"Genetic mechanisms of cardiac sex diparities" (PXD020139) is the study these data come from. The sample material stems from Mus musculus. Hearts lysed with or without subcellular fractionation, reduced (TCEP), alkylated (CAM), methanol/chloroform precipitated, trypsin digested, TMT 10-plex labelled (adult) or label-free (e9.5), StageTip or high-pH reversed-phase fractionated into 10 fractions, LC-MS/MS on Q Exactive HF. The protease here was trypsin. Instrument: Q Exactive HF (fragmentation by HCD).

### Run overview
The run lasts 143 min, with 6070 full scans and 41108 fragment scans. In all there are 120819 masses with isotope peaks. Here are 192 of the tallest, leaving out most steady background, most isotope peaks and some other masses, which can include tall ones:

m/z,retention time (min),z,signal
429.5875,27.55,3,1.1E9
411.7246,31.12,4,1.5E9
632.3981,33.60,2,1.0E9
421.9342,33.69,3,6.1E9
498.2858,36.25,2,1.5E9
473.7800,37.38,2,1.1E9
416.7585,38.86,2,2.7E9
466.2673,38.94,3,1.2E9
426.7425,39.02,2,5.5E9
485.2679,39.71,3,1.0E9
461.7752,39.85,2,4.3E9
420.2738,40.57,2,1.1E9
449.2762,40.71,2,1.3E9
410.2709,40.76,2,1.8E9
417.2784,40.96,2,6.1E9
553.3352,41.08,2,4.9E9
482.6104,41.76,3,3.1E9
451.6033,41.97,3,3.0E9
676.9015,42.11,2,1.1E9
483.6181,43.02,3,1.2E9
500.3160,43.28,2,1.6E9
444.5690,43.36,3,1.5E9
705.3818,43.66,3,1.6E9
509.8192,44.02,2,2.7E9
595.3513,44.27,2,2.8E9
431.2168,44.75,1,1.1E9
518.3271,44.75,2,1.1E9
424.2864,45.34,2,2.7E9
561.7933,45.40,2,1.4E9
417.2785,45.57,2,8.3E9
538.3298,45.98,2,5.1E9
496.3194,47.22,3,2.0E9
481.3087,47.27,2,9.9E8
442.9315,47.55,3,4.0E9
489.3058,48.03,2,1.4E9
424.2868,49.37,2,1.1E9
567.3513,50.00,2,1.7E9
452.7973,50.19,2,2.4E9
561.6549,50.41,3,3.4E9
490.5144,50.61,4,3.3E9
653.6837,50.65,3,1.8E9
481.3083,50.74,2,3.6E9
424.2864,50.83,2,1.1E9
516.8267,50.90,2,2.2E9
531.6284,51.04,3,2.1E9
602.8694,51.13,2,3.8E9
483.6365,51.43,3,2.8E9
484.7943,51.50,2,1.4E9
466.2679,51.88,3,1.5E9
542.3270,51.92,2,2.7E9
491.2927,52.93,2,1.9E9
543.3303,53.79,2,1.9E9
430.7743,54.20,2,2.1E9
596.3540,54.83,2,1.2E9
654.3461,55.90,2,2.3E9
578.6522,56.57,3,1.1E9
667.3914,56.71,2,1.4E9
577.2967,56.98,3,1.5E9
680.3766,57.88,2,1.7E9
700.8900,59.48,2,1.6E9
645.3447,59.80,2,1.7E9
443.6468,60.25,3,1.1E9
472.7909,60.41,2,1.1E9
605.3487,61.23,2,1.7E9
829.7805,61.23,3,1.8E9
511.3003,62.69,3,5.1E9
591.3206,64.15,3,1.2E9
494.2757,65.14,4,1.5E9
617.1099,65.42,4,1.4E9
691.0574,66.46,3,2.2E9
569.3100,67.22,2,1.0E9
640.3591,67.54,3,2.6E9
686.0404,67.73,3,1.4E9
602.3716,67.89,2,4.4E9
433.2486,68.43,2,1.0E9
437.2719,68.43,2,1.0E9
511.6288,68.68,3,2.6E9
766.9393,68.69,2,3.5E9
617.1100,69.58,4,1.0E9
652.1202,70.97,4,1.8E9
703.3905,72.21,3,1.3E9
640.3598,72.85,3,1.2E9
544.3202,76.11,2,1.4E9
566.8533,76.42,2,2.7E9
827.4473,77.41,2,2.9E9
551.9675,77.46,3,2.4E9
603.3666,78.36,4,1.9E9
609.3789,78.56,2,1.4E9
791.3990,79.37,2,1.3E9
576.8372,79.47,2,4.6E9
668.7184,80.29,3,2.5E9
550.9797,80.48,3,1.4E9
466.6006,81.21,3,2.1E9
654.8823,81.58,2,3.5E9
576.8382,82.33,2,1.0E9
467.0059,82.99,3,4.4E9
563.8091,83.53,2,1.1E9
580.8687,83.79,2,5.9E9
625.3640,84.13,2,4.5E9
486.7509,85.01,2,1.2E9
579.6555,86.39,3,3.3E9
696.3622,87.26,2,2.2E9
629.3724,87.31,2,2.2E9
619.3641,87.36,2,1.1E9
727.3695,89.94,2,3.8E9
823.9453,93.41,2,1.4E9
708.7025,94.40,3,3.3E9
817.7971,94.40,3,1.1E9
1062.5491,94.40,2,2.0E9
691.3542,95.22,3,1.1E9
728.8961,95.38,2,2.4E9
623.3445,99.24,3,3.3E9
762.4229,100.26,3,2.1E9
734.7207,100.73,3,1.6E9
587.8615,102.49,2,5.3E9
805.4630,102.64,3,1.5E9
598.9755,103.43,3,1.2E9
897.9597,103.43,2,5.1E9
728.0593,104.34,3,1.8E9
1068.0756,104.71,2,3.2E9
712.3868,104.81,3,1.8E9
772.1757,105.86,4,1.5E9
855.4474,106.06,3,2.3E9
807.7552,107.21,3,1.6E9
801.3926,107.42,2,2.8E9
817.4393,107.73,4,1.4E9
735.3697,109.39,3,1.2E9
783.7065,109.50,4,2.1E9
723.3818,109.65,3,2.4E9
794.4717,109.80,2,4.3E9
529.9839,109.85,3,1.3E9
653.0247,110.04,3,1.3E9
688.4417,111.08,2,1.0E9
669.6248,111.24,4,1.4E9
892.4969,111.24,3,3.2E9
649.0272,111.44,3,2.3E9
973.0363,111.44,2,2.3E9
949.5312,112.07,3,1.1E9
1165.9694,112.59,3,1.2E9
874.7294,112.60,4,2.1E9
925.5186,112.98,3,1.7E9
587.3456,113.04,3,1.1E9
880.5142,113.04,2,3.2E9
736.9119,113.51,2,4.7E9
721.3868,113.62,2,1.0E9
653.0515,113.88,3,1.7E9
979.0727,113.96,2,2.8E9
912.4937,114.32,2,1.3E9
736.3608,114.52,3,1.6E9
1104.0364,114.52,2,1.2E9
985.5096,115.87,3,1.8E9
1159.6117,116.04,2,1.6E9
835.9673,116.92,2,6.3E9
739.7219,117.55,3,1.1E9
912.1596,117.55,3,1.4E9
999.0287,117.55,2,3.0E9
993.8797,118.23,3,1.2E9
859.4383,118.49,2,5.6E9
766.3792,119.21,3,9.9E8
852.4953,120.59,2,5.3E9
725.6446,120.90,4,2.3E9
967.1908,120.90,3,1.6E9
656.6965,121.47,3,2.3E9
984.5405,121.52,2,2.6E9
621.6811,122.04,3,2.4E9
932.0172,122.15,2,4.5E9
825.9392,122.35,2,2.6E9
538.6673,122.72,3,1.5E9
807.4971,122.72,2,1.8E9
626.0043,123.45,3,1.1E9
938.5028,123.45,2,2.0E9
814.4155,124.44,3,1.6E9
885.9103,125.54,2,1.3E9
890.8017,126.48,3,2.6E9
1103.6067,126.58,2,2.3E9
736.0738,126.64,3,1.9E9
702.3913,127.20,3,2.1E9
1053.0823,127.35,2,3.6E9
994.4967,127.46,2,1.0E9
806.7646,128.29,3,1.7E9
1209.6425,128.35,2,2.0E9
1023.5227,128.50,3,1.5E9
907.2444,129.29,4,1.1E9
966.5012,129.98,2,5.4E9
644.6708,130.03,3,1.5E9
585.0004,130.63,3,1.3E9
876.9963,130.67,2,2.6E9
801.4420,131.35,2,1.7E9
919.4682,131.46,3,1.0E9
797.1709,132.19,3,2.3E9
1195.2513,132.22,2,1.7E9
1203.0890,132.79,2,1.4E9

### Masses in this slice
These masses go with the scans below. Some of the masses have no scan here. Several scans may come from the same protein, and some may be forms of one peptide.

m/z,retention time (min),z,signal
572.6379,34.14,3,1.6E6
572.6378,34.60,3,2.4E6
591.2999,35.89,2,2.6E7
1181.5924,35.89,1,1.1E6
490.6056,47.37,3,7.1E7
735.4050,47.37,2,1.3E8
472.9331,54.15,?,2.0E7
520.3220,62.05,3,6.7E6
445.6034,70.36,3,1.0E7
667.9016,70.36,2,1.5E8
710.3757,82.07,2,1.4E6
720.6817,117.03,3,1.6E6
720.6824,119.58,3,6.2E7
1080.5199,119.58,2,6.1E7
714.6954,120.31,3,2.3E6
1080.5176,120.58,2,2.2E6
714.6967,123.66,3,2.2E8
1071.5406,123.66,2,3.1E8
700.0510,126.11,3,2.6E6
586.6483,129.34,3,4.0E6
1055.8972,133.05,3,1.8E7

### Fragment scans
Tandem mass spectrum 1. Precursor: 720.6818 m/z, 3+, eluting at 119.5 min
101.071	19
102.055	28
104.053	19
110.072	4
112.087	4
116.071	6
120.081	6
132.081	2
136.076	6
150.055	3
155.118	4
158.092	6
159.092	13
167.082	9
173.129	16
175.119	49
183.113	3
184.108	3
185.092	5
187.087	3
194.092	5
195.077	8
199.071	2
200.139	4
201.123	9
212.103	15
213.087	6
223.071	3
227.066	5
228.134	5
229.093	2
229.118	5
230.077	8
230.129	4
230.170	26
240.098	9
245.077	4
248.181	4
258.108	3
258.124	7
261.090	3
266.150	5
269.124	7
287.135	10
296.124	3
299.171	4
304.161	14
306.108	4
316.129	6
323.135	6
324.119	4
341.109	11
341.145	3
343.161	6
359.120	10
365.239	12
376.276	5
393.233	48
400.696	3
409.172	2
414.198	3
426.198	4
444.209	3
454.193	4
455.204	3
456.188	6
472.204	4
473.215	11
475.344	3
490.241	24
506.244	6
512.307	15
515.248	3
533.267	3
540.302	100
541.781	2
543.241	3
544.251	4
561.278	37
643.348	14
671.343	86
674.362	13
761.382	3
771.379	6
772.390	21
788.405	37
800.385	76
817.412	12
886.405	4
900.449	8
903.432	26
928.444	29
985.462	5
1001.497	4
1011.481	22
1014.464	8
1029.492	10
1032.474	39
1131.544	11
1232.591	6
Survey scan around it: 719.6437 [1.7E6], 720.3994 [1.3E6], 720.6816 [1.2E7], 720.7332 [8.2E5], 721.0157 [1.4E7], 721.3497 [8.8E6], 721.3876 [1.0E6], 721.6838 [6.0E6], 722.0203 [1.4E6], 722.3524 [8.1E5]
Candidates, best first:
- (+229.16)-YFMEQTVEDNLAWER | 0.99
From: Myomesin 2 (Myom2, Q14BI5)
Ion assignments:
mz,ion
101.07,immonium Q
102.06,immonium E
104.05,immonium M
112.09,immonium R-NH3
120.08,immonium F
136.08,immonium Y
158.09,y1-NH3
159.09,immonium W
173.13,TV-CO internal
175.12,y1
183.11,TV-H2O internal
200.14,NL-CO internal
201.12,TV internal
227.07,ED-H2O internal
228.13,NL internal
229.12,VE internal
230.08,DN internal
230.13,AW-CO internal
230.17,tag ion
240.10,EQ-H2O internal
245.08,ED internal
258.11,EQ internal
258.12,AW internal
261.09,ME internal
287.14,y2-NH3
299.17,NLA internal
304.16,y2
316.13,WE internal
341.11,EDN-H2O internal
343.16,DNL internal
359.12,EDN internal
365.24,a1
393.23,b1
414.20,DNLA internal
472.20,EDNL internal
473.22,y3-NH3
490.24,y3
512.31,a2
540.30,b2
544.25,y4-NH3
561.28,y4
643.35,a3
671.34,b3
674.36,y5
771.38,y6-NH3
772.39,a4
788.41,y6
800.39,b4
886.41,y7-NH3
900.45,a5
903.43,y7
928.44,b5
1001.50,a6
1011.48,b6-H2O
1014.46,y8-H2O
1029.49,b6
1032.47,y8
1131.54,y9
1232.59,y10

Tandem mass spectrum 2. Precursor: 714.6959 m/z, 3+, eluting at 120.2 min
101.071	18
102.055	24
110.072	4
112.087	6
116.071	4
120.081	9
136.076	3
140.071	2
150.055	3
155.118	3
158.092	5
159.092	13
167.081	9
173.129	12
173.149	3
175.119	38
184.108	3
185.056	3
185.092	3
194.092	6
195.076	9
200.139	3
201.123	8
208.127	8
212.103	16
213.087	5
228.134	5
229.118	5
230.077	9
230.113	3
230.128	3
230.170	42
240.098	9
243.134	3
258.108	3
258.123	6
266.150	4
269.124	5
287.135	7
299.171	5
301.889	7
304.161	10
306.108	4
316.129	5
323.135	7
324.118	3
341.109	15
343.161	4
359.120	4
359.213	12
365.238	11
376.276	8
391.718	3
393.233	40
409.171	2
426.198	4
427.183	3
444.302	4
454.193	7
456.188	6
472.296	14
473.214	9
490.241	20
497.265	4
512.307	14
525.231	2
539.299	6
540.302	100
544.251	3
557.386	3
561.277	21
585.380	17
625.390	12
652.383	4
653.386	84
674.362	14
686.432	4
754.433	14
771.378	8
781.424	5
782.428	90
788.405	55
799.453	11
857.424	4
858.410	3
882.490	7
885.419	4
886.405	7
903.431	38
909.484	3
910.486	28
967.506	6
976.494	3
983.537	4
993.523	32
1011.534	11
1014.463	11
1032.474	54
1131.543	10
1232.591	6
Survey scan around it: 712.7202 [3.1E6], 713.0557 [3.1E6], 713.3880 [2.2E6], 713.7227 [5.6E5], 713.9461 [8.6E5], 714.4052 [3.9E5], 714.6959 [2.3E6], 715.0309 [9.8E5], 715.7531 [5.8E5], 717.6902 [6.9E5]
Candidates, best first:
- (+229.16)-YFLEQTVEDNLAWER | 0.99
From: a variant or close relative of Myomesin 2 (Myom2, Q14BI5)
Ion assignments:
mz,ion
101.07,immonium Q
102.06,immonium E
112.09,immonium R-NH3
120.08,immonium F
136.08,immonium Y
158.09,y1-NH3
159.09,immonium W
173.13,TV-CO internal
175.12,y1
200.14,NL-CO internal
201.12,TV internal
212.10,QT-H2O internal
228.13,NL internal
229.12,VE internal
230.08,DN internal
230.11,QT internal
230.13,AW-CO internal
230.17,tag ion
240.10,EQ-H2O internal
243.13,LE internal
258.11,EQ internal
258.12,AW internal
287.14,y2-NH3
299.17,NLA internal
304.16,y2
316.13,WE internal
341.11,EDN-H2O internal
343.16,DNL internal
359.12,EDN internal
365.24,a1
393.23,b1
473.21,y3-NH3
490.24,y3
512.31,a2
540.30,b2
544.25,y4-NH3
561.28,y4
625.39,a3
653.39,b3
674.36,y5
754.43,a4
771.38,y6-NH3
782.43,b4
788.41,y6
882.49,a5
885.42,y7-H2O
886.41,y7-NH3
903.43,y7
910.49,b5
983.54,a6
993.52,b6-H2O
1011.53,b6
1014.46,y8-H2O
1032.47,y8
1131.54,y9
1232.59,y10

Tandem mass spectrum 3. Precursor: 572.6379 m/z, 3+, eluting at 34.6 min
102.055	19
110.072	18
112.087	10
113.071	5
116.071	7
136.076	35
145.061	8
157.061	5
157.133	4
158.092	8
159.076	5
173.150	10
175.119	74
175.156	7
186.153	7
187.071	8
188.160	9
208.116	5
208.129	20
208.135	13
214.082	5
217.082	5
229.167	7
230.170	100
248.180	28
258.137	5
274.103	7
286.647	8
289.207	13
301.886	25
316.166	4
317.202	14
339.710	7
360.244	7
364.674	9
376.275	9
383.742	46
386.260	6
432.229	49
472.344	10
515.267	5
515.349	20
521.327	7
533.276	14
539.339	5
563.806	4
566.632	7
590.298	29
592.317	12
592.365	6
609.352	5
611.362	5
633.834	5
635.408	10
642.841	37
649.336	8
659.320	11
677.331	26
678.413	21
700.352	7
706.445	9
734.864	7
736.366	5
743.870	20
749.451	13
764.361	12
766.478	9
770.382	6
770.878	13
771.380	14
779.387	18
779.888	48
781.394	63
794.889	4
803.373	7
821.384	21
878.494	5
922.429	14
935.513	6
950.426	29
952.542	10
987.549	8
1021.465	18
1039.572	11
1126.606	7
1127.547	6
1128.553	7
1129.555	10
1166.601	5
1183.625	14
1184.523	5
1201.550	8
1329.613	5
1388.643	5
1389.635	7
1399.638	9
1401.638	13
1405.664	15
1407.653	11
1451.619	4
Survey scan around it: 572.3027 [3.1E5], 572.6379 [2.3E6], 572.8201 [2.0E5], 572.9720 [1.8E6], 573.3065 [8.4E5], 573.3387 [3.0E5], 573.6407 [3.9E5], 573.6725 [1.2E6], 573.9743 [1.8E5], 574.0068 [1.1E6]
Candidates, best first:
- (+229.16)-SDTGSSGEAYK(+229.16)R | 0.99
From: Presenilin-associated rhomboid-like protein, mitochondrial (Parl, Q5XJY4)
Ion assignments:
mz,ion
102.06,immonium E
112.09,immonium R-NH3
136.08,immonium Y
145.06,GS internal
158.09,y1-NH3
159.08,TG internal
175.12,y1
187.07,GE internal
217.08,DT internal
230.17,tag ion
274.10,DTG internal
289.21,a1
317.20,b1
339.71,y3-NH3²⁺
383.74,y4²⁺
432.23,b2
515.27,b3-H2O
515.35,y2-NH3
521.33,YK(+229.16) internal
533.28,b3
563.81,y8²⁺
566.63,precursor-H2O³⁺
590.30,b4
592.32,y9²⁺
592.37,AYK(+229.16) internal
633.83,y10-H2O²⁺
642.84,y10²⁺
649.34,a5
659.32,b5-H2O
677.33,b5
678.41,y3-NH3
700.35,y11²⁺
736.37,a6
749.45,y4-NH3
764.36,b6
766.48,y4
803.37,b7-H2O
821.38,b7
878.49,y5-NH3
922.43,a8
935.51,y6-NH3
950.43,b8
952.54,y6
1021.47,b9
1039.57,y7
1126.61,y8
1166.60,y9-NH3
1183.63,y9
1184.52,b10

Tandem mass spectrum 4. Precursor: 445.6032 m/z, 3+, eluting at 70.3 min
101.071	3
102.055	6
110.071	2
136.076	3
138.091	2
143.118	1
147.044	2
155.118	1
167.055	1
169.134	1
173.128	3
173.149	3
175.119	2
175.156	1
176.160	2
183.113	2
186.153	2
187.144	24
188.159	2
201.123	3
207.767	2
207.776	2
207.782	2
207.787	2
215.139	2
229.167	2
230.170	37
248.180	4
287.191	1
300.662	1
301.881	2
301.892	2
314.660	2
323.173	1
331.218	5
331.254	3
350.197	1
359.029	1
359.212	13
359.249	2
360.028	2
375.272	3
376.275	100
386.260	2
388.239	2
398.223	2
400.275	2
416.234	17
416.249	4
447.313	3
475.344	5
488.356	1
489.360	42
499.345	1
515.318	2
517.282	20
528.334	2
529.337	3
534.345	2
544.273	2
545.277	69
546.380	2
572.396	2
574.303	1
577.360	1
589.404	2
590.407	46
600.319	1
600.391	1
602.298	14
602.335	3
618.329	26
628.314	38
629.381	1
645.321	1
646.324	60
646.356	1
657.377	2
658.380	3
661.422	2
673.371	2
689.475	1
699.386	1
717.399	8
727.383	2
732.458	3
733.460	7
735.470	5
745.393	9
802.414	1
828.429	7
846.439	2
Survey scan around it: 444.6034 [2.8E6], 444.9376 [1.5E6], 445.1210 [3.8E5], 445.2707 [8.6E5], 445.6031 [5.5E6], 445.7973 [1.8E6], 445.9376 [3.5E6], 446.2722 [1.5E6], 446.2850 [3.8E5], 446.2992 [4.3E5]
Candidates, best first:
- (+229.16)-EGETVTLK(+229.16) | 0.99
From: Myomesin 2 (Myom2, Q14BI5)
Ion assignments:
mz,ion
102.06,immonium E
173.13,TV-CO internal
183.11,TV-H2O internal
187.14,TL-CO internal
201.12,TV internal
215.14,TL internal
230.17,tag ion
287.19,y3-NH3²⁺
331.22,a1
359.21,b1
359.25,y1-NH3
376.28,y1
388.24,a2
398.22,b2-H2O
416.23,b2
489.36,y2
517.28,a3
545.28,b3
572.40,y3-H2O
590.41,y3
618.33,a4
628.31,b4-H2O
646.32,b4
689.48,y4
717.40,a5
727.38,b5-H2O
745.39,b5
828.43,b6-H2O
846.44,b6

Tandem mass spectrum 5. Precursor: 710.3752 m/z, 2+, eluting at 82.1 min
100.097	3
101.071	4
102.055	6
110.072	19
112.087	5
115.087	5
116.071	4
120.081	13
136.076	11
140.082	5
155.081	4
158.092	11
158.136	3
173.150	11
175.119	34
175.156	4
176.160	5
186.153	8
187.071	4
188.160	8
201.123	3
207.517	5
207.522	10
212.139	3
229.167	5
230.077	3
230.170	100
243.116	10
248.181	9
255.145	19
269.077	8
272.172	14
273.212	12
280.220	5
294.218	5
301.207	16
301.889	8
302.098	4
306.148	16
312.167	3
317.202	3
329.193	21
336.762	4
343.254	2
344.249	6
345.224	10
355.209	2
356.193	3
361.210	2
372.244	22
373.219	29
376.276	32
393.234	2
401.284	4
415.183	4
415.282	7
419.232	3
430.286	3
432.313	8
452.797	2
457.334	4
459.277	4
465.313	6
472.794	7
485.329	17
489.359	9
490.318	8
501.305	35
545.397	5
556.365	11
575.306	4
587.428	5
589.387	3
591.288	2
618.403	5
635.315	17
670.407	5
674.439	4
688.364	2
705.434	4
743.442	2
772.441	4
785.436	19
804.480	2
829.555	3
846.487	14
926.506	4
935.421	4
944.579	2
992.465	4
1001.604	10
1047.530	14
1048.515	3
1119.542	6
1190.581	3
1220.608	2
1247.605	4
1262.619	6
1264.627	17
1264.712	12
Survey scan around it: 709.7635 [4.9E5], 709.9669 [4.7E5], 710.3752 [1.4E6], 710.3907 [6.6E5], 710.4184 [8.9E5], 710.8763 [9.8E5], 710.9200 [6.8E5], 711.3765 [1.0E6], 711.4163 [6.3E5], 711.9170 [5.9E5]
Candidates, best first:
- (+229.16)-AALANDFDTPR | 0.99
From: Probable cysteine--tRNA ligase, mitochondrial (Cars2, Q8BYM8)
Ion assignments:
mz,ion
112.09,immonium R-NH3
120.08,immonium F
158.09,y1-NH3
175.12,y1
230.17,tag ion
255.15,y2-NH3
272.17,y2
273.21,a1
301.21,b1
344.25,a2
355.21,y3-H2O
356.19,y3-NH3
372.24,b2
373.22,y3
457.33,a3
485.33,b3
556.37,b4
635.32,y5
670.41,b5
785.44,b6
935.42,y8
1047.53,b8
1048.52,y9
1119.54,y10

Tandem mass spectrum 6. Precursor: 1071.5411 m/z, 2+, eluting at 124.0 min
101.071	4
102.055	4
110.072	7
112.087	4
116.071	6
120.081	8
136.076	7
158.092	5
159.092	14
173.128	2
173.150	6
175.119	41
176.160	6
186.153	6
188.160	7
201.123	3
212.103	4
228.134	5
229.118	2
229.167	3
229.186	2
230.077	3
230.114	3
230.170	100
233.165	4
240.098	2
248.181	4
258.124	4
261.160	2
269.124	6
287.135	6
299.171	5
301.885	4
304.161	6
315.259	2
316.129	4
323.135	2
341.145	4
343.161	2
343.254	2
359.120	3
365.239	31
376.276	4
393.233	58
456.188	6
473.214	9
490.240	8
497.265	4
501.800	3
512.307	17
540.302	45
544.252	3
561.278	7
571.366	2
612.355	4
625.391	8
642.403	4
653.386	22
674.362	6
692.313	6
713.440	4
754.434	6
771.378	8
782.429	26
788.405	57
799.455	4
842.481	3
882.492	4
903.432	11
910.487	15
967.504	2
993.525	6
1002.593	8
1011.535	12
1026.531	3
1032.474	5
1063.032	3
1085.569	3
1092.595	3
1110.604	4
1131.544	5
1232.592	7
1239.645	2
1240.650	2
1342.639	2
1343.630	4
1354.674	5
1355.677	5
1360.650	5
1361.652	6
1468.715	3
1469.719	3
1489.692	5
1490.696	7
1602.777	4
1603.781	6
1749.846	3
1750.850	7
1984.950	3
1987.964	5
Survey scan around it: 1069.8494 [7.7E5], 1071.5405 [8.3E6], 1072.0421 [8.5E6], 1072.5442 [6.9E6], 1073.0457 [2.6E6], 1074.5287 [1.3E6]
The same neutral mass as scan 2, in a different charge state, but 4 min later. Recurring here: that scan's y3, y4, y5, y6, y7, y8, y9 and y10.
Candidates, best first:
- (+229.16)-YFLEQTVEDNLAWER | 0.99
From: a variant or close relative of Myomesin 2 (Myom2, Q14BI5)
Ion assignments:
mz,ion
101.07,immonium Q
102.06,immonium E
112.09,immonium R-NH3
120.08,immonium F
136.08,immonium Y
158.09,y1-NH3
159.09,immonium W
173.13,TV-CO internal
175.12,y1
201.12,TV internal
212.10,QT-H2O internal
228.13,NL internal
229.12,VE internal
230.08,DN internal
230.11,QT internal
230.17,tag ion
233.17,FL-CO internal
258.12,AW internal
261.16,FL internal
287.14,y2-NH3
299.17,NLA internal
304.16,y2
316.13,WE internal
343.16,DNL internal
359.12,EDN internal
365.24,a1
393.23,b1
473.21,y3-NH3
490.24,y3
512.31,a2
540.30,b2
544.25,y4-NH3
561.28,y4
625.39,a3
653.39,b3
674.36,y5
754.43,a4
771.38,y6-NH3
782.43,b4
788.41,y6
882.49,a5
903.43,y7
910.49,b5
993.53,b6-H2O
1011.54,b6
1032.47,y8
1063.03,precursor-NH3²⁺
1092.60,b7-H2O
1110.60,b7
1131.54,y9
1232.59,y10
1239.65,b8
1240.65,b8 iso1
1342.64,y11-H2O
1343.63,y11-NH3
1354.67,b9
1355.68,b9 iso1
1360.65,y11
1361.65,y11 iso1
1468.72,b10
1469.72,b10 iso1
1489.69,y12
1490.70,y12 iso1
1602.78,y13
1603.78,y13 iso1
1749.85,y14
1750.85,y14 iso1

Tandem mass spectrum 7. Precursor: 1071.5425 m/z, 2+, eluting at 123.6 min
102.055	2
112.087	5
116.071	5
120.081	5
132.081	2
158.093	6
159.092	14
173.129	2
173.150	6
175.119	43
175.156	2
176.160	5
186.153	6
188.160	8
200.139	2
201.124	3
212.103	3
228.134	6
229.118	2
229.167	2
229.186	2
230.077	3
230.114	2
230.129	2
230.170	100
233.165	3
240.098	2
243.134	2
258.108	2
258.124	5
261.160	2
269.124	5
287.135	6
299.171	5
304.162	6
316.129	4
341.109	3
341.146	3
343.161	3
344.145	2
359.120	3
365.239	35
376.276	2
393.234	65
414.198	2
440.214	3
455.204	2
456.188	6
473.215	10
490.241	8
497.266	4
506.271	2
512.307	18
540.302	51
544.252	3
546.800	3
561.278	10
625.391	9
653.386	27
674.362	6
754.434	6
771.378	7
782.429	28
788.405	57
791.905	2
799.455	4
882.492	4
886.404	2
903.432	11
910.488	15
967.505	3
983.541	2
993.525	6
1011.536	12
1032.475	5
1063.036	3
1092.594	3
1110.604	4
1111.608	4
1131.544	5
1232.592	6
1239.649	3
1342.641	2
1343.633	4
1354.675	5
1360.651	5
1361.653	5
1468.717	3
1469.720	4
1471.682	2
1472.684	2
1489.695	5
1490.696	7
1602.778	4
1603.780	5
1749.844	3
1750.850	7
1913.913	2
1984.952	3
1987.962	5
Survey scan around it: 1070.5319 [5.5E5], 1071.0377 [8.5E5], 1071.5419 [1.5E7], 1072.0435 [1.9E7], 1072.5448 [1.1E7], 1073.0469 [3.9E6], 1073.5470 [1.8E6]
Same precursor as scan 6 and at about the same time. The peaks in common include that scan's y7, y8, y9, y10, y11, y12, y13 and y14.
Candidates, best first:
- (+229.16)-YFLEQTVEDNLAWER | 0.99
From: a variant or close relative of Myomesin 2 (Myom2, Q14BI5)
Ion assignments:
mz,ion
102.06,immonium E
112.09,immonium R-NH3
120.08,immonium F
158.09,y1-NH3
159.09,immonium W
173.13,TV-CO internal
175.12,y1
200.14,NL-CO internal
201.12,TV internal
212.10,QT-H2O internal
228.13,NL internal
229.12,VE internal
230.08,DN internal
230.11,QT internal
230.13,AW-CO internal
230.17,tag ion
233.17,FL-CO internal
240.10,EQ-H2O internal
243.13,LE internal
258.11,EQ internal
258.12,AW internal
261.16,FL internal
287.14,y2-NH3
299.17,NLA internal
304.16,y2
316.13,WE internal
341.11,EDN-H2O internal
343.16,DNL internal
344.15,VED internal
359.12,EDN internal
365.24,a1
393.23,b1
414.20,DNLA internal
473.22,y3-NH3
490.24,y3
512.31,a2
540.30,b2
544.25,y4-NH3
561.28,y4
625.39,a3
653.39,b3
674.36,y5
754.43,a4
771.38,y6-NH3
782.43,b4
788.41,y6
882.49,a5
886.40,y7-NH3
903.43,y7
910.49,b5
983.54,a6
993.53,b6-H2O
1011.54,b6
1032.48,y8
1063.04,precursor-NH3²⁺
1092.59,b7-H2O
1110.60,b7
1111.61,b7 iso1
1131.54,y9
1232.59,y10
1239.65,b8
1342.64,y11-H2O
1343.63,y11-NH3
1354.68,b9
1360.65,y11
1361.65,y11 iso1
1468.72,b10
1469.72,b10 iso1
1471.68,y12-H2O
1472.68,y12-H2O iso1
1489.70,y12
1490.70,y12 iso1
1602.78,y13
1603.78,y13 iso1
1749.84,y14

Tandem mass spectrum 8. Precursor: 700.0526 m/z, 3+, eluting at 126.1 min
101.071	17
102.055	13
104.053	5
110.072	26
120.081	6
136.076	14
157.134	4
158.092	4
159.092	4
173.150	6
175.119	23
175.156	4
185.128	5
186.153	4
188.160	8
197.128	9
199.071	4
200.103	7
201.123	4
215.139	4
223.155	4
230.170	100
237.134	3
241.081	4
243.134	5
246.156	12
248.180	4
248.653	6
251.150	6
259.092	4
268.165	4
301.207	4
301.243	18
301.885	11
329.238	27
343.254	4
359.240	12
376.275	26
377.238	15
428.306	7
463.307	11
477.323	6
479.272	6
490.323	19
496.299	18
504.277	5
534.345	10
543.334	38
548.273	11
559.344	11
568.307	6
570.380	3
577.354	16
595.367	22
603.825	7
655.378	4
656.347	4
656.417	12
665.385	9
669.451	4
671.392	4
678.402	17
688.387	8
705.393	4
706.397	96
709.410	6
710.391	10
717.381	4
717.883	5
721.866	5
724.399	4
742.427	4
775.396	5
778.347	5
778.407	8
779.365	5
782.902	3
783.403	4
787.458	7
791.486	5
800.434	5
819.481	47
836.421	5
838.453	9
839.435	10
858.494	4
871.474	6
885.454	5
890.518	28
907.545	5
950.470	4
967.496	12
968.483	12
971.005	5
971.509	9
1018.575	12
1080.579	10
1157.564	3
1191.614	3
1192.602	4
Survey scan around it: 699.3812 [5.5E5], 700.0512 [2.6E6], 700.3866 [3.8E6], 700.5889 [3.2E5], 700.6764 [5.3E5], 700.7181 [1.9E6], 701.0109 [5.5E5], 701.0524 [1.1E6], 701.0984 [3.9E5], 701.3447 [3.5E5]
Candidates, best first:
- (+229.16)-FLSELAQLEENVHLAR | 0.99
From: Myomesin 2 (Myom2, Q14BI5)
Ion assignments:
mz,ion
101.07,immonium Q
102.06,immonium E
110.07,immonium H
120.08,immonium F
158.09,y1-NH3
175.12,y1
230.17,tag ion
246.16,y2
248.65,y4²⁺
359.24,y3
377.24,b1
479.27,y4-NH3
490.32,b2
496.30,y4
559.34,b3-H2O
577.35,b3
595.37,y5
678.40,a4
688.39,b4-H2O
706.40,b4
709.41,y6
791.49,a5
819.48,b5
838.45,y7
890.52,b6
950.47,y8-NH3
967.50,y8
1018.58,b7
1080.58,y9
1191.61,y10-NH3

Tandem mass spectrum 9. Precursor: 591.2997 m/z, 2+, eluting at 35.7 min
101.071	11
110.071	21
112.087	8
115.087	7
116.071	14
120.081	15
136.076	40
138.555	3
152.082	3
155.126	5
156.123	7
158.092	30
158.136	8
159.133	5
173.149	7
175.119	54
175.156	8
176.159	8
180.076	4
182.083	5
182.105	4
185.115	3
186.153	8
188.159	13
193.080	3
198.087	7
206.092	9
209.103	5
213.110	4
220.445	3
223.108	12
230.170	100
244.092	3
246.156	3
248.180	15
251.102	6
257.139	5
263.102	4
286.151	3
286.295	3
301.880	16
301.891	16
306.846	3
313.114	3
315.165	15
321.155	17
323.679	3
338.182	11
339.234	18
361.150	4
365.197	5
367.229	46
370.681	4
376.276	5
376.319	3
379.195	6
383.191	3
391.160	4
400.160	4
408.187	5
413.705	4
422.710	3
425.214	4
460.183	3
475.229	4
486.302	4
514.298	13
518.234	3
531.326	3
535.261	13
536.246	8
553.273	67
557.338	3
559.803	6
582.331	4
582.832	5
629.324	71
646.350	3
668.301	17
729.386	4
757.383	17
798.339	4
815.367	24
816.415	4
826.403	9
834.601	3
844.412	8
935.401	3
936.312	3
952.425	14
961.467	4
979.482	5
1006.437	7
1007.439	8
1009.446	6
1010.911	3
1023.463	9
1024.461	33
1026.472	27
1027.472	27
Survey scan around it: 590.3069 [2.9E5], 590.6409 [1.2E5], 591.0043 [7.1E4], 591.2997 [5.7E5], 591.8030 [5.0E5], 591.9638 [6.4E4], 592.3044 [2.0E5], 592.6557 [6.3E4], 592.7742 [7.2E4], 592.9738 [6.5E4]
Candidates, best first:
- (+229.16)-HFDQSYR | 0.99
From: Myomesin 2 (Myom2, Q14BI5)
Ion assignments:
mz,ion
101.07,immonium Q
110.07,immonium H
112.09,immonium R-NH3
120.08,immonium F
136.08,immonium Y
158.09,y1-NH3
175.12,y1
223.11,SY-CO internal
230.17,tag ion
244.09,DQ internal
251.10,SY internal
263.10,FD internal
321.16,y2-NH3
338.18,y2
339.23,a1
367.23,b1
370.68,b4-NH3²⁺
379.20,b4²⁺
391.16,FDQ internal
408.19,y6²⁺
413.71,b5-H2O²⁺
422.71,b5²⁺
425.21,y3
486.30,a2
514.30,b2
535.26,y4-H2O
536.25,y4-NH3
553.27,y4
629.32,b3
668.30,y5
729.39,a4
757.38,b4
798.34,y6-NH3
815.37,y6
816.42,a5
826.40,b5-H2O
844.41,b5

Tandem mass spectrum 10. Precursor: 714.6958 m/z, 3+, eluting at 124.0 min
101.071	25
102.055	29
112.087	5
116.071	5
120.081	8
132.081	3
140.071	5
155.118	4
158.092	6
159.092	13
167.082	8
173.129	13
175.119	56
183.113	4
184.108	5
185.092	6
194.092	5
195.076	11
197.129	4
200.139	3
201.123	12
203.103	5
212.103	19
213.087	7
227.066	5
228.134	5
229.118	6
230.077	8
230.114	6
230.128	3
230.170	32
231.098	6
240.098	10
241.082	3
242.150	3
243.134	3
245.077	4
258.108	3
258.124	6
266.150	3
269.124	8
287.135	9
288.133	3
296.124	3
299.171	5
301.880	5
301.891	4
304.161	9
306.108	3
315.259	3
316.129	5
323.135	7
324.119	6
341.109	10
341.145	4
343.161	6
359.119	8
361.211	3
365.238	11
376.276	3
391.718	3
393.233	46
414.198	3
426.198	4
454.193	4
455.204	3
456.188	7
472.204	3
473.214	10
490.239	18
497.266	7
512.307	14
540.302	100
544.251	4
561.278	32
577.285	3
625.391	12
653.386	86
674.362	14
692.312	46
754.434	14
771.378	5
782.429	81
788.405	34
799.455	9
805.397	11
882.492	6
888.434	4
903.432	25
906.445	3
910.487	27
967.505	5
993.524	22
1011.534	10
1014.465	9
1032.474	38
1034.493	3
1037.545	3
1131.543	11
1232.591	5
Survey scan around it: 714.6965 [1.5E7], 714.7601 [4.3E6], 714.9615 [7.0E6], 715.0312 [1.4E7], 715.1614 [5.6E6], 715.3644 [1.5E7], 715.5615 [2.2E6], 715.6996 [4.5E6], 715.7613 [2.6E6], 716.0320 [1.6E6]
The same precursor as scan 2, but 4 min later. The peaks in common include that scan's y3, y4, y5, y6, y7, y8, y9 and y10.
Candidates, best first:
- (+229.16)-YFLEQTVEDNLAWER | 0.99
From: a variant or close relative of Myomesin 2 (Myom2, Q14BI5)
Ion assignments:
mz,ion
101.07,immonium Q
102.06,immonium E
112.09,immonium R-NH3
120.08,immonium F
158.09,y1-NH3
159.09,immonium W
173.13,TV-CO internal
175.12,y1
183.11,TV-H2O internal
200.14,NL-CO internal
201.12,TV internal
212.10,QT-H2O internal
227.07,ED-H2O internal
228.13,NL internal
229.12,VE internal
230.08,DN internal
230.11,QT internal
230.13,AW-CO internal
230.17,tag ion
240.10,EQ-H2O internal
243.13,LE internal
245.08,ED internal
258.11,EQ internal
258.12,AW internal
287.14,y2-NH3
288.13,WE-CO internal
299.17,NLA internal
304.16,y2
316.13,WE internal
341.11,EDN-H2O internal
343.16,DNL internal
359.12,EDN internal
365.24,a1
393.23,b1
414.20,DNLA internal
472.20,EDNL internal
473.21,y3-NH3
490.24,y3
512.31,a2
540.30,b2
544.25,y4-NH3
561.28,y4
625.39,a3
653.39,b3
674.36,y5
754.43,a4
771.38,y6-NH3
782.43,b4
788.41,y6
882.49,a5
903.43,y7
910.49,b5
993.52,b6-H2O
1011.53,b6
1014.47,y8-H2O
1032.47,y8
1131.54,y9
1232.59,y10

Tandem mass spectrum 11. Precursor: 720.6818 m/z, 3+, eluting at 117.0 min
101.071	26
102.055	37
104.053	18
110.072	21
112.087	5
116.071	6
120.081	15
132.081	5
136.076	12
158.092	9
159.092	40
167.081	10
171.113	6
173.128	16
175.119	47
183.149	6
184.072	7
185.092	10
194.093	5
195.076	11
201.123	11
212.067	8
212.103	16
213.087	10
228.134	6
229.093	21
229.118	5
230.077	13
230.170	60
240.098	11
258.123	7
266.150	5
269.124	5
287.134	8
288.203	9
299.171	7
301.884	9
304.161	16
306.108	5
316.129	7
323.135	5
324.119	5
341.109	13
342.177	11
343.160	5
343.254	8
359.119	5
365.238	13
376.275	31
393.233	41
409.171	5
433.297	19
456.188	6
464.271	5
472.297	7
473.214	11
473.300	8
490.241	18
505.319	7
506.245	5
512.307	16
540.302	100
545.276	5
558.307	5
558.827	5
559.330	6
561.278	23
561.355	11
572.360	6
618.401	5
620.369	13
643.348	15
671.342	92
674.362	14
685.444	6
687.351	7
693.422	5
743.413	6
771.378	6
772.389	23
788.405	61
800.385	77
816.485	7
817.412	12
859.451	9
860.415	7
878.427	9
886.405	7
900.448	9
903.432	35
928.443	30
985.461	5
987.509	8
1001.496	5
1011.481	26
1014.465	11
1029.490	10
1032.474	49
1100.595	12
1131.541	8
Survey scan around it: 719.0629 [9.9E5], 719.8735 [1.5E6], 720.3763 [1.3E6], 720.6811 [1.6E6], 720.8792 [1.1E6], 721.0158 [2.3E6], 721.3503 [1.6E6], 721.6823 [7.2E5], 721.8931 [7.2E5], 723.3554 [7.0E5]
The same precursor as scan 1, but 2 min earlier. The peaks in common include that scan's y2, y3, y4, y5, y6, y7, y8 and y9.
Candidates, best first:
- (+229.16)-YFMEQTVEDNLAWER | 0.99
From: Myomesin 2 (Myom2, Q14BI5)
Ion assignments:
mz,ion
101.07,immonium Q
102.06,immonium E
104.05,immonium M
112.09,immonium R-NH3
120.08,immonium F
136.08,immonium Y
158.09,y1-NH3
159.09,immonium W
173.13,TV-CO internal
175.12,y1
201.12,TV internal
228.13,NL internal
229.12,VE internal
230.08,DN internal
230.17,tag ion
258.12,AW internal
287.13,y2-NH3
299.17,NLA internal
304.16,y2
316.13,WE internal
341.11,EDN-H2O internal
343.16,DNL internal
359.12,EDN internal
365.24,a1
393.23,b1
473.21,y3-NH3
490.24,y3
512.31,a2
540.30,b2
561.28,y4
643.35,a3
671.34,b3
674.36,y5
771.38,y6-NH3
772.39,a4
788.41,y6
800.39,b4
886.41,y7-NH3
900.45,a5
903.43,y7
928.44,b5
1001.50,a6
1011.48,b6-H2O
1014.47,y8-H2O
1029.49,b6
1032.47,y8
1131.54,y9

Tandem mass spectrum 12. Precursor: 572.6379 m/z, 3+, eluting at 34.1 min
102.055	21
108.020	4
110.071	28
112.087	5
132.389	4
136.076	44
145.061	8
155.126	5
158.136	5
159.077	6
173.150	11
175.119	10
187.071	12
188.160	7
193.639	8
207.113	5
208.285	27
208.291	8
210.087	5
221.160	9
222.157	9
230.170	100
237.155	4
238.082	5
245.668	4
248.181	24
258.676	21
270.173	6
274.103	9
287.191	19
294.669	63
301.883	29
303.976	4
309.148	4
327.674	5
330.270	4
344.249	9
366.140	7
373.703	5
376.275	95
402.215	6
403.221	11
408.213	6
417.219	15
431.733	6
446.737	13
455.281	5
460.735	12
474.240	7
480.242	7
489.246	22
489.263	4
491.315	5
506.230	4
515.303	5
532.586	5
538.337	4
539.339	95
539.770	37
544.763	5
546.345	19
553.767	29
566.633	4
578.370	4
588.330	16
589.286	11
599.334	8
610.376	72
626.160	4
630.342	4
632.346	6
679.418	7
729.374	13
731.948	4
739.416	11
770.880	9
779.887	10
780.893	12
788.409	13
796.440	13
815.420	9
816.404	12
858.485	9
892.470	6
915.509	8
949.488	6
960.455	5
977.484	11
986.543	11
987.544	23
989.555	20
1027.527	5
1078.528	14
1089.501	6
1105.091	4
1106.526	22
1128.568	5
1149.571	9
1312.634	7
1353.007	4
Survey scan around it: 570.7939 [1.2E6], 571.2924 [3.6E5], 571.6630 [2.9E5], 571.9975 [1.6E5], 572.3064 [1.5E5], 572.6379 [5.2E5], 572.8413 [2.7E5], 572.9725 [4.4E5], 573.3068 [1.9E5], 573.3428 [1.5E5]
Candidates, best first:
- (+229.16)-RSDTGSSGEAYK(+229.16) | 0.99
From: Presenilin-associated rhomboid-like protein, mitochondrial (Parl, Q5XJY4)
Ion assignments:
mz,ion
102.06,immonium E
112.09,immonium R-NH3
136.08,immonium Y
145.06,GS internal
159.08,TG internal
187.07,GE internal
193.64,b1²⁺
230.17,tag ion
237.16,b2²⁺
270.17,y2²⁺
274.10,DTG internal
294.67,b3²⁺
373.70,b5²⁺
376.28,y1
408.21,b6-H2O²⁺
417.22,b6²⁺
460.74,b7²⁺
480.24,b8-H2O²⁺
489.25,b8²⁺
539.34,y2
544.76,b9-H2O²⁺
553.77,b9²⁺
566.63,precursor-H2O³⁺
588.33,b3
589.29,b10²⁺
610.38,y3
729.37,b5-NH3
739.42,y4
796.44,y5
815.42,b6-H2O
816.40,b6-NH3
949.49,a8
960.46,b8-NH3
977.48,b8
1027.53,y8
1078.53,a9
1089.50,b9-NH3
1106.53,b9
1128.57,y9

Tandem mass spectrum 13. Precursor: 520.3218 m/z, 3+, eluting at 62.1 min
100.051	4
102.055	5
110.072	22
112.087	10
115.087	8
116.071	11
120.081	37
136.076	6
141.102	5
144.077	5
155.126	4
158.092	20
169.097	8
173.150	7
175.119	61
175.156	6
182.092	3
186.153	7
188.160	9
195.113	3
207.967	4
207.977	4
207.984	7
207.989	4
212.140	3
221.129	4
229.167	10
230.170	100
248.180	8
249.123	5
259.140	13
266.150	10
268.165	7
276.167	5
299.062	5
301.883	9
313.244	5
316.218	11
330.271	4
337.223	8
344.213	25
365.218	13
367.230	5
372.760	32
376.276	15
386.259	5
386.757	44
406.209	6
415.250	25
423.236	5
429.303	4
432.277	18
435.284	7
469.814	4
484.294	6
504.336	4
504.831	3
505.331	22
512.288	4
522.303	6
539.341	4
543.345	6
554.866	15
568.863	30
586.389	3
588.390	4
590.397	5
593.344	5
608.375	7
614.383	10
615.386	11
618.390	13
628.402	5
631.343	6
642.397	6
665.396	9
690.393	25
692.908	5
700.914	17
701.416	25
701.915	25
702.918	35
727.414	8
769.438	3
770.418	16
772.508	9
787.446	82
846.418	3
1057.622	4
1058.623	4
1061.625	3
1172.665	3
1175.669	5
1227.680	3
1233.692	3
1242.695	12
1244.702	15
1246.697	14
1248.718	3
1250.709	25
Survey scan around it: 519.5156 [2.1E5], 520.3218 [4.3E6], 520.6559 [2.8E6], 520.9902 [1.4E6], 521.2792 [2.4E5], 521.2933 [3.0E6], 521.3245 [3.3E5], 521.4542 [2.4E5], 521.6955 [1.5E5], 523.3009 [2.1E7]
Candidates, best first:
- (+229.16)-NAK(+229.16)PPAVFTR | 0.99
From: Chymase (Cma1, P21844)
Ion assignments:
mz,ion
112.09,immonium R-NH3
120.08,immonium F
158.09,y1-NH3
175.12,y1
230.17,tag ion
259.14,y2-NH3
266.15,PPA internal
268.17,PAV internal
276.17,y2
316.22,a1
344.21,b1
365.22,PPAV internal
386.76,b3²⁺
406.21,y3-NH3
415.25,b2
423.24,y3
435.28,b4²⁺
512.29,PPAVF internal
522.30,y4
568.86,b7²⁺
593.34,y5
608.38,y9²⁺
642.40,b8²⁺
690.39,y6
769.44,y7-H2O
770.42,y7-NH3
772.51,b3
787.45,y7

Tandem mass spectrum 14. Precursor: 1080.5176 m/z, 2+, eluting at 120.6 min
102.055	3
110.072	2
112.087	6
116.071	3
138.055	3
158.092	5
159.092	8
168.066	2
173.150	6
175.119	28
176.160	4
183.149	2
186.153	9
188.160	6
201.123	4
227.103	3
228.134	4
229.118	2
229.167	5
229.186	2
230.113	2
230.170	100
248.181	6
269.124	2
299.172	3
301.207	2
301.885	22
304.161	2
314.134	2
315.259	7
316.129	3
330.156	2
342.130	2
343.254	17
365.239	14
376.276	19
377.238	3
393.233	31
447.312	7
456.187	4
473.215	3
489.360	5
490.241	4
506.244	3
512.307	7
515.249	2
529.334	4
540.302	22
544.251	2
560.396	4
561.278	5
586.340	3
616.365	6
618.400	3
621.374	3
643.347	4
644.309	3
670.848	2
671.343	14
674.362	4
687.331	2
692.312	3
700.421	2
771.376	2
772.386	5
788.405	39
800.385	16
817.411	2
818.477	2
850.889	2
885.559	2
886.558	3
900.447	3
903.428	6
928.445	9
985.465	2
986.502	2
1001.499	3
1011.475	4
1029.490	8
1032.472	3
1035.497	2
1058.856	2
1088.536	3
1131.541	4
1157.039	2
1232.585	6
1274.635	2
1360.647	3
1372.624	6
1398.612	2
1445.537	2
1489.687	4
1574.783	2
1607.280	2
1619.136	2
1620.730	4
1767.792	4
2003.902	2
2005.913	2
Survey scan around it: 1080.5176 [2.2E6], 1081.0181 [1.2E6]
Same neutral mass as scan 1, in a different charge state. Shared peaks include that scan's y3, y4, y5, y6, y7, y8, y9 and y10.
Candidates, best first:
- (+229.16)-YFMEQTVEDNLAWER | 0.99
From: Myomesin 2 (Myom2, Q14BI5)
Ion assignments:
mz,ion
102.06,immonium E
112.09,immonium R-NH3
158.09,y1-NH3
159.09,immonium W
175.12,y1
201.12,TV internal
228.13,NL internal
229.12,VE internal
230.11,QT internal
230.17,tag ion
299.17,NLA internal
304.16,y2
316.13,WE internal
365.24,a1
393.23,b1
473.22,y3-NH3
490.24,y3
512.31,a2
540.30,b2
544.25,y4-NH3
561.28,y4
643.35,a3
671.34,b3
674.36,y5
771.38,y6-NH3
772.39,a4
788.41,y6
800.39,b4
900.45,a5
903.43,y7
928.45,b5
1001.50,a6
1011.48,b6-H2O
1029.49,b6
1032.47,y8
1131.54,y9
1232.59,y10
1360.65,y11
1372.62,b9
1489.69,y12
1620.73,y13
1767.79,y14

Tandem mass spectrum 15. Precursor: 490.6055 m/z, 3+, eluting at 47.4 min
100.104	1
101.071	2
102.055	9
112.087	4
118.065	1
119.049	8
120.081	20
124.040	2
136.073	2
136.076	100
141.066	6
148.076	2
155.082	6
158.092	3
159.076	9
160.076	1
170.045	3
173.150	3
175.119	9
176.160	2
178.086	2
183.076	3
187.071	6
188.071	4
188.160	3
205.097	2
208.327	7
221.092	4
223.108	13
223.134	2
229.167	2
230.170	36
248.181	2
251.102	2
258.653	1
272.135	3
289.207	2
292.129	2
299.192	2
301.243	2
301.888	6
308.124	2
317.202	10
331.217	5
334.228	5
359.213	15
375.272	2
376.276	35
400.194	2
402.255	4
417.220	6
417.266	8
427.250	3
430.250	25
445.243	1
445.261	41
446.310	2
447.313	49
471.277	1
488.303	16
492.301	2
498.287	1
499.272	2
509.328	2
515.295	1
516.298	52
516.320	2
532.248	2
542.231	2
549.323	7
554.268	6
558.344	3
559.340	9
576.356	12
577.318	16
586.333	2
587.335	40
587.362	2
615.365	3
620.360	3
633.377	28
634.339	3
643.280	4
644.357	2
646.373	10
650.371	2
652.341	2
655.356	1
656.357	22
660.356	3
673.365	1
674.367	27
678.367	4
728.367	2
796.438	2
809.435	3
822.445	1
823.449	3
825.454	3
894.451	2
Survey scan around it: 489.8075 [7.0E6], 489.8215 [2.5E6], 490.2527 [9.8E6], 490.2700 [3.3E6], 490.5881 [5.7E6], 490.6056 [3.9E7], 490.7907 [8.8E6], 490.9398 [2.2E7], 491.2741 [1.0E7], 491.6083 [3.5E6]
Candidates, best first:
- (+229.16)-SQAASYGEAK(+229.16) | 0.99
From: Myomesin 2 (Myom2, Q14BI5)
Ion assignments:
mz,ion
101.07,immonium Q
102.06,immonium E
136.08,immonium Y
141.07,AS-H2O internal
159.08,AS internal
187.07,GE internal
221.09,YG internal
223.11,SY-CO internal
230.17,tag ion
251.10,SY internal
289.21,a1
308.12,SYG internal
317.20,b1
376.28,y1
417.27,a2
427.25,b2-H2O
445.26,b2
447.31,y2
488.30,a3
498.29,b3-H2O
499.27,b3-NH3
516.30,b3
558.34,y3-H2O
559.34,a4
576.36,y3
587.34,b4
615.37,y4-H2O
633.38,y4
646.37,a5
656.36,b5-H2O
674.37,b5
796.44,y5
894.45,b7

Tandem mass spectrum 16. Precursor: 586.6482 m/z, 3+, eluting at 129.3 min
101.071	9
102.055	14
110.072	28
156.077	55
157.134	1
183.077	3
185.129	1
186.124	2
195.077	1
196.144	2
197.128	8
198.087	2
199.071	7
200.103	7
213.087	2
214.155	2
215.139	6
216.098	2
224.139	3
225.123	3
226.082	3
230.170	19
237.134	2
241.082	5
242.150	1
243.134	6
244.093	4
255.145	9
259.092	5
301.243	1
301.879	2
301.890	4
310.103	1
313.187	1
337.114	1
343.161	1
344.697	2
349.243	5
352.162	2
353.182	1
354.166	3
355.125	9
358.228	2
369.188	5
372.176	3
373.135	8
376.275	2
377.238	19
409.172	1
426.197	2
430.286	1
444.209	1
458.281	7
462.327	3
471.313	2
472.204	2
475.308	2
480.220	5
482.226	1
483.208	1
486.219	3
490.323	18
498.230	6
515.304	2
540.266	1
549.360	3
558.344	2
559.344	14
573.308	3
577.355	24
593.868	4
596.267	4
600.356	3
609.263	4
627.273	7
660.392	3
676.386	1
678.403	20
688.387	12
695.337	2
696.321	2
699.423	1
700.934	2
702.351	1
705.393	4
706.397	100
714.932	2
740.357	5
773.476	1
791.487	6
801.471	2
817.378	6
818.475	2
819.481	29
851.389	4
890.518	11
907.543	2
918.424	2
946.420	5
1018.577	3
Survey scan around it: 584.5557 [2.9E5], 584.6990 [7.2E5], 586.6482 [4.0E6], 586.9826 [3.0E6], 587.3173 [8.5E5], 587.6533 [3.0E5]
Compared with scan 8, this peptide measures about 340.21 Da lighter. Recurring here: scan 8's b1, b2, b3, b4, b5, b6 and b7. Shifted by that mass: that scan's y6 to 369.19 (y3 here), y7 to 498.23 (y4 here), y8 to 627.27 (y5 here), y9 to 740.36 (y6 here).
Candidates, best first:
- (+229.16)-FLSELAQLEENVH | 0.99
From: Myomesin 2 (Myom2, Q14BI5)
Ion assignments:
mz,ion
101.07,immonium Q
102.06,immonium E
110.07,immonium H
156.08,y1
157.13,LA-CO internal
185.13,LA internal
200.10,AQ internal
214.16,QL-CO internal
215.14,EL-CO internal
216.10,EN-CO internal
225.12,EL-H2O internal
226.08,EN-H2O internal
230.17,tag ion
237.13,y2-H2O
241.08,EE-H2O internal
242.15,QL internal
243.13,EL internal
244.09,EN internal
255.15,y2
259.09,EE internal
313.19,LAQ internal
343.16,ENV internal
349.24,a1
352.16,y3-NH3
354.17,LEE-H2O internal
355.13,EEN-H2O internal
369.19,y3
372.18,LEE internal
373.14,EEN internal
377.24,b1
426.20,y7-NH3²⁺
462.33,a2
472.20,EENV internal
480.22,y4-H2O
486.22,LEEN internal
490.32,b2
498.23,y4
549.36,a3
559.34,b3-H2O
577.36,b3
609.26,y5-H2O
627.27,y5
678.40,a4
688.39,b4-H2O
706.40,b4
740.36,y6
791.49,a5
801.47,b5-H2O
819.48,b5
851.39,y7-NH3
890.52,b6
1018.58,b7

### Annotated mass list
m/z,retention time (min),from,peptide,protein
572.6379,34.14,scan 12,(+229.16)-RSDTGSSGEAYK(+229.16),Parl
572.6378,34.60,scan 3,(+229.16)-SDTGSSGEAYK(+229.16)R,Parl
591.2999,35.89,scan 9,(+229.16)-HFDQSYR,Myom2
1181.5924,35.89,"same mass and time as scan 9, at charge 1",(+229.16)-HFDQSYR,Myom2
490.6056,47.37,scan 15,(+229.16)-SQAASYGEAK(+229.16),Myom2
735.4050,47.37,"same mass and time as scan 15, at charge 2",(+229.16)-SQAASYGEAK(+229.16),Myom2
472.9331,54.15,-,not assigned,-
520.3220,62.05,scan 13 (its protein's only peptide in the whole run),(+229.16)-NAK(+229.16)PPAVFTR,Cma1 (rests on one peptide)
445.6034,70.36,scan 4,(+229.16)-EGETVTLK(+229.16),Myom2
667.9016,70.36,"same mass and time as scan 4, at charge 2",(+229.16)-EGETVTLK(+229.16),Myom2
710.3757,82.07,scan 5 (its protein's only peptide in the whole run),(+229.16)-AALANDFDTPR,Cars2 (rests on one peptide)
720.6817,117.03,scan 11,(+229.16)-YFMEQTVEDNLAWER,Myom2
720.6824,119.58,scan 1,(+229.16)-YFMEQTVEDNLAWER,Myom2
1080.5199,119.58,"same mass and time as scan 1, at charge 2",(+229.16)-YFMEQTVEDNLAWER,Myom2
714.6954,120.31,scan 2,(+229.16)-YFLEQTVEDNLAWER,a variant or close relative of Myom2
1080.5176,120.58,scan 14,(+229.16)-YFMEQTVEDNLAWER,Myom2
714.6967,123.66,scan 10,(+229.16)-YFLEQTVEDNLAWER,a variant or close relative of Myom2
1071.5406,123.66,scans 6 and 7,(+229.16)-YFLEQTVEDNLAWER,a variant or close relative of Myom2
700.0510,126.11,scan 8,(+229.16)-FLSELAQLEENVHLAR,Myom2
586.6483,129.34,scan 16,(+229.16)-FLSELAQLEENVH,Myom2
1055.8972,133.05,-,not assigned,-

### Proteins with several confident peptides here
- Scans 1, 2, 4, 6, 7, 8, 9, 10, 11, 14, 15 and 16: 7 peptides of Myomesin 2 (Myom2, Q14BI5) or of its close relatives.
- Scans 3 and 12: 2 peptides of Presenilin-associated rhomboid-like protein, mitochondrial (Parl, Q5XJY4). These scans cover residues 62-74 of its 377 residues.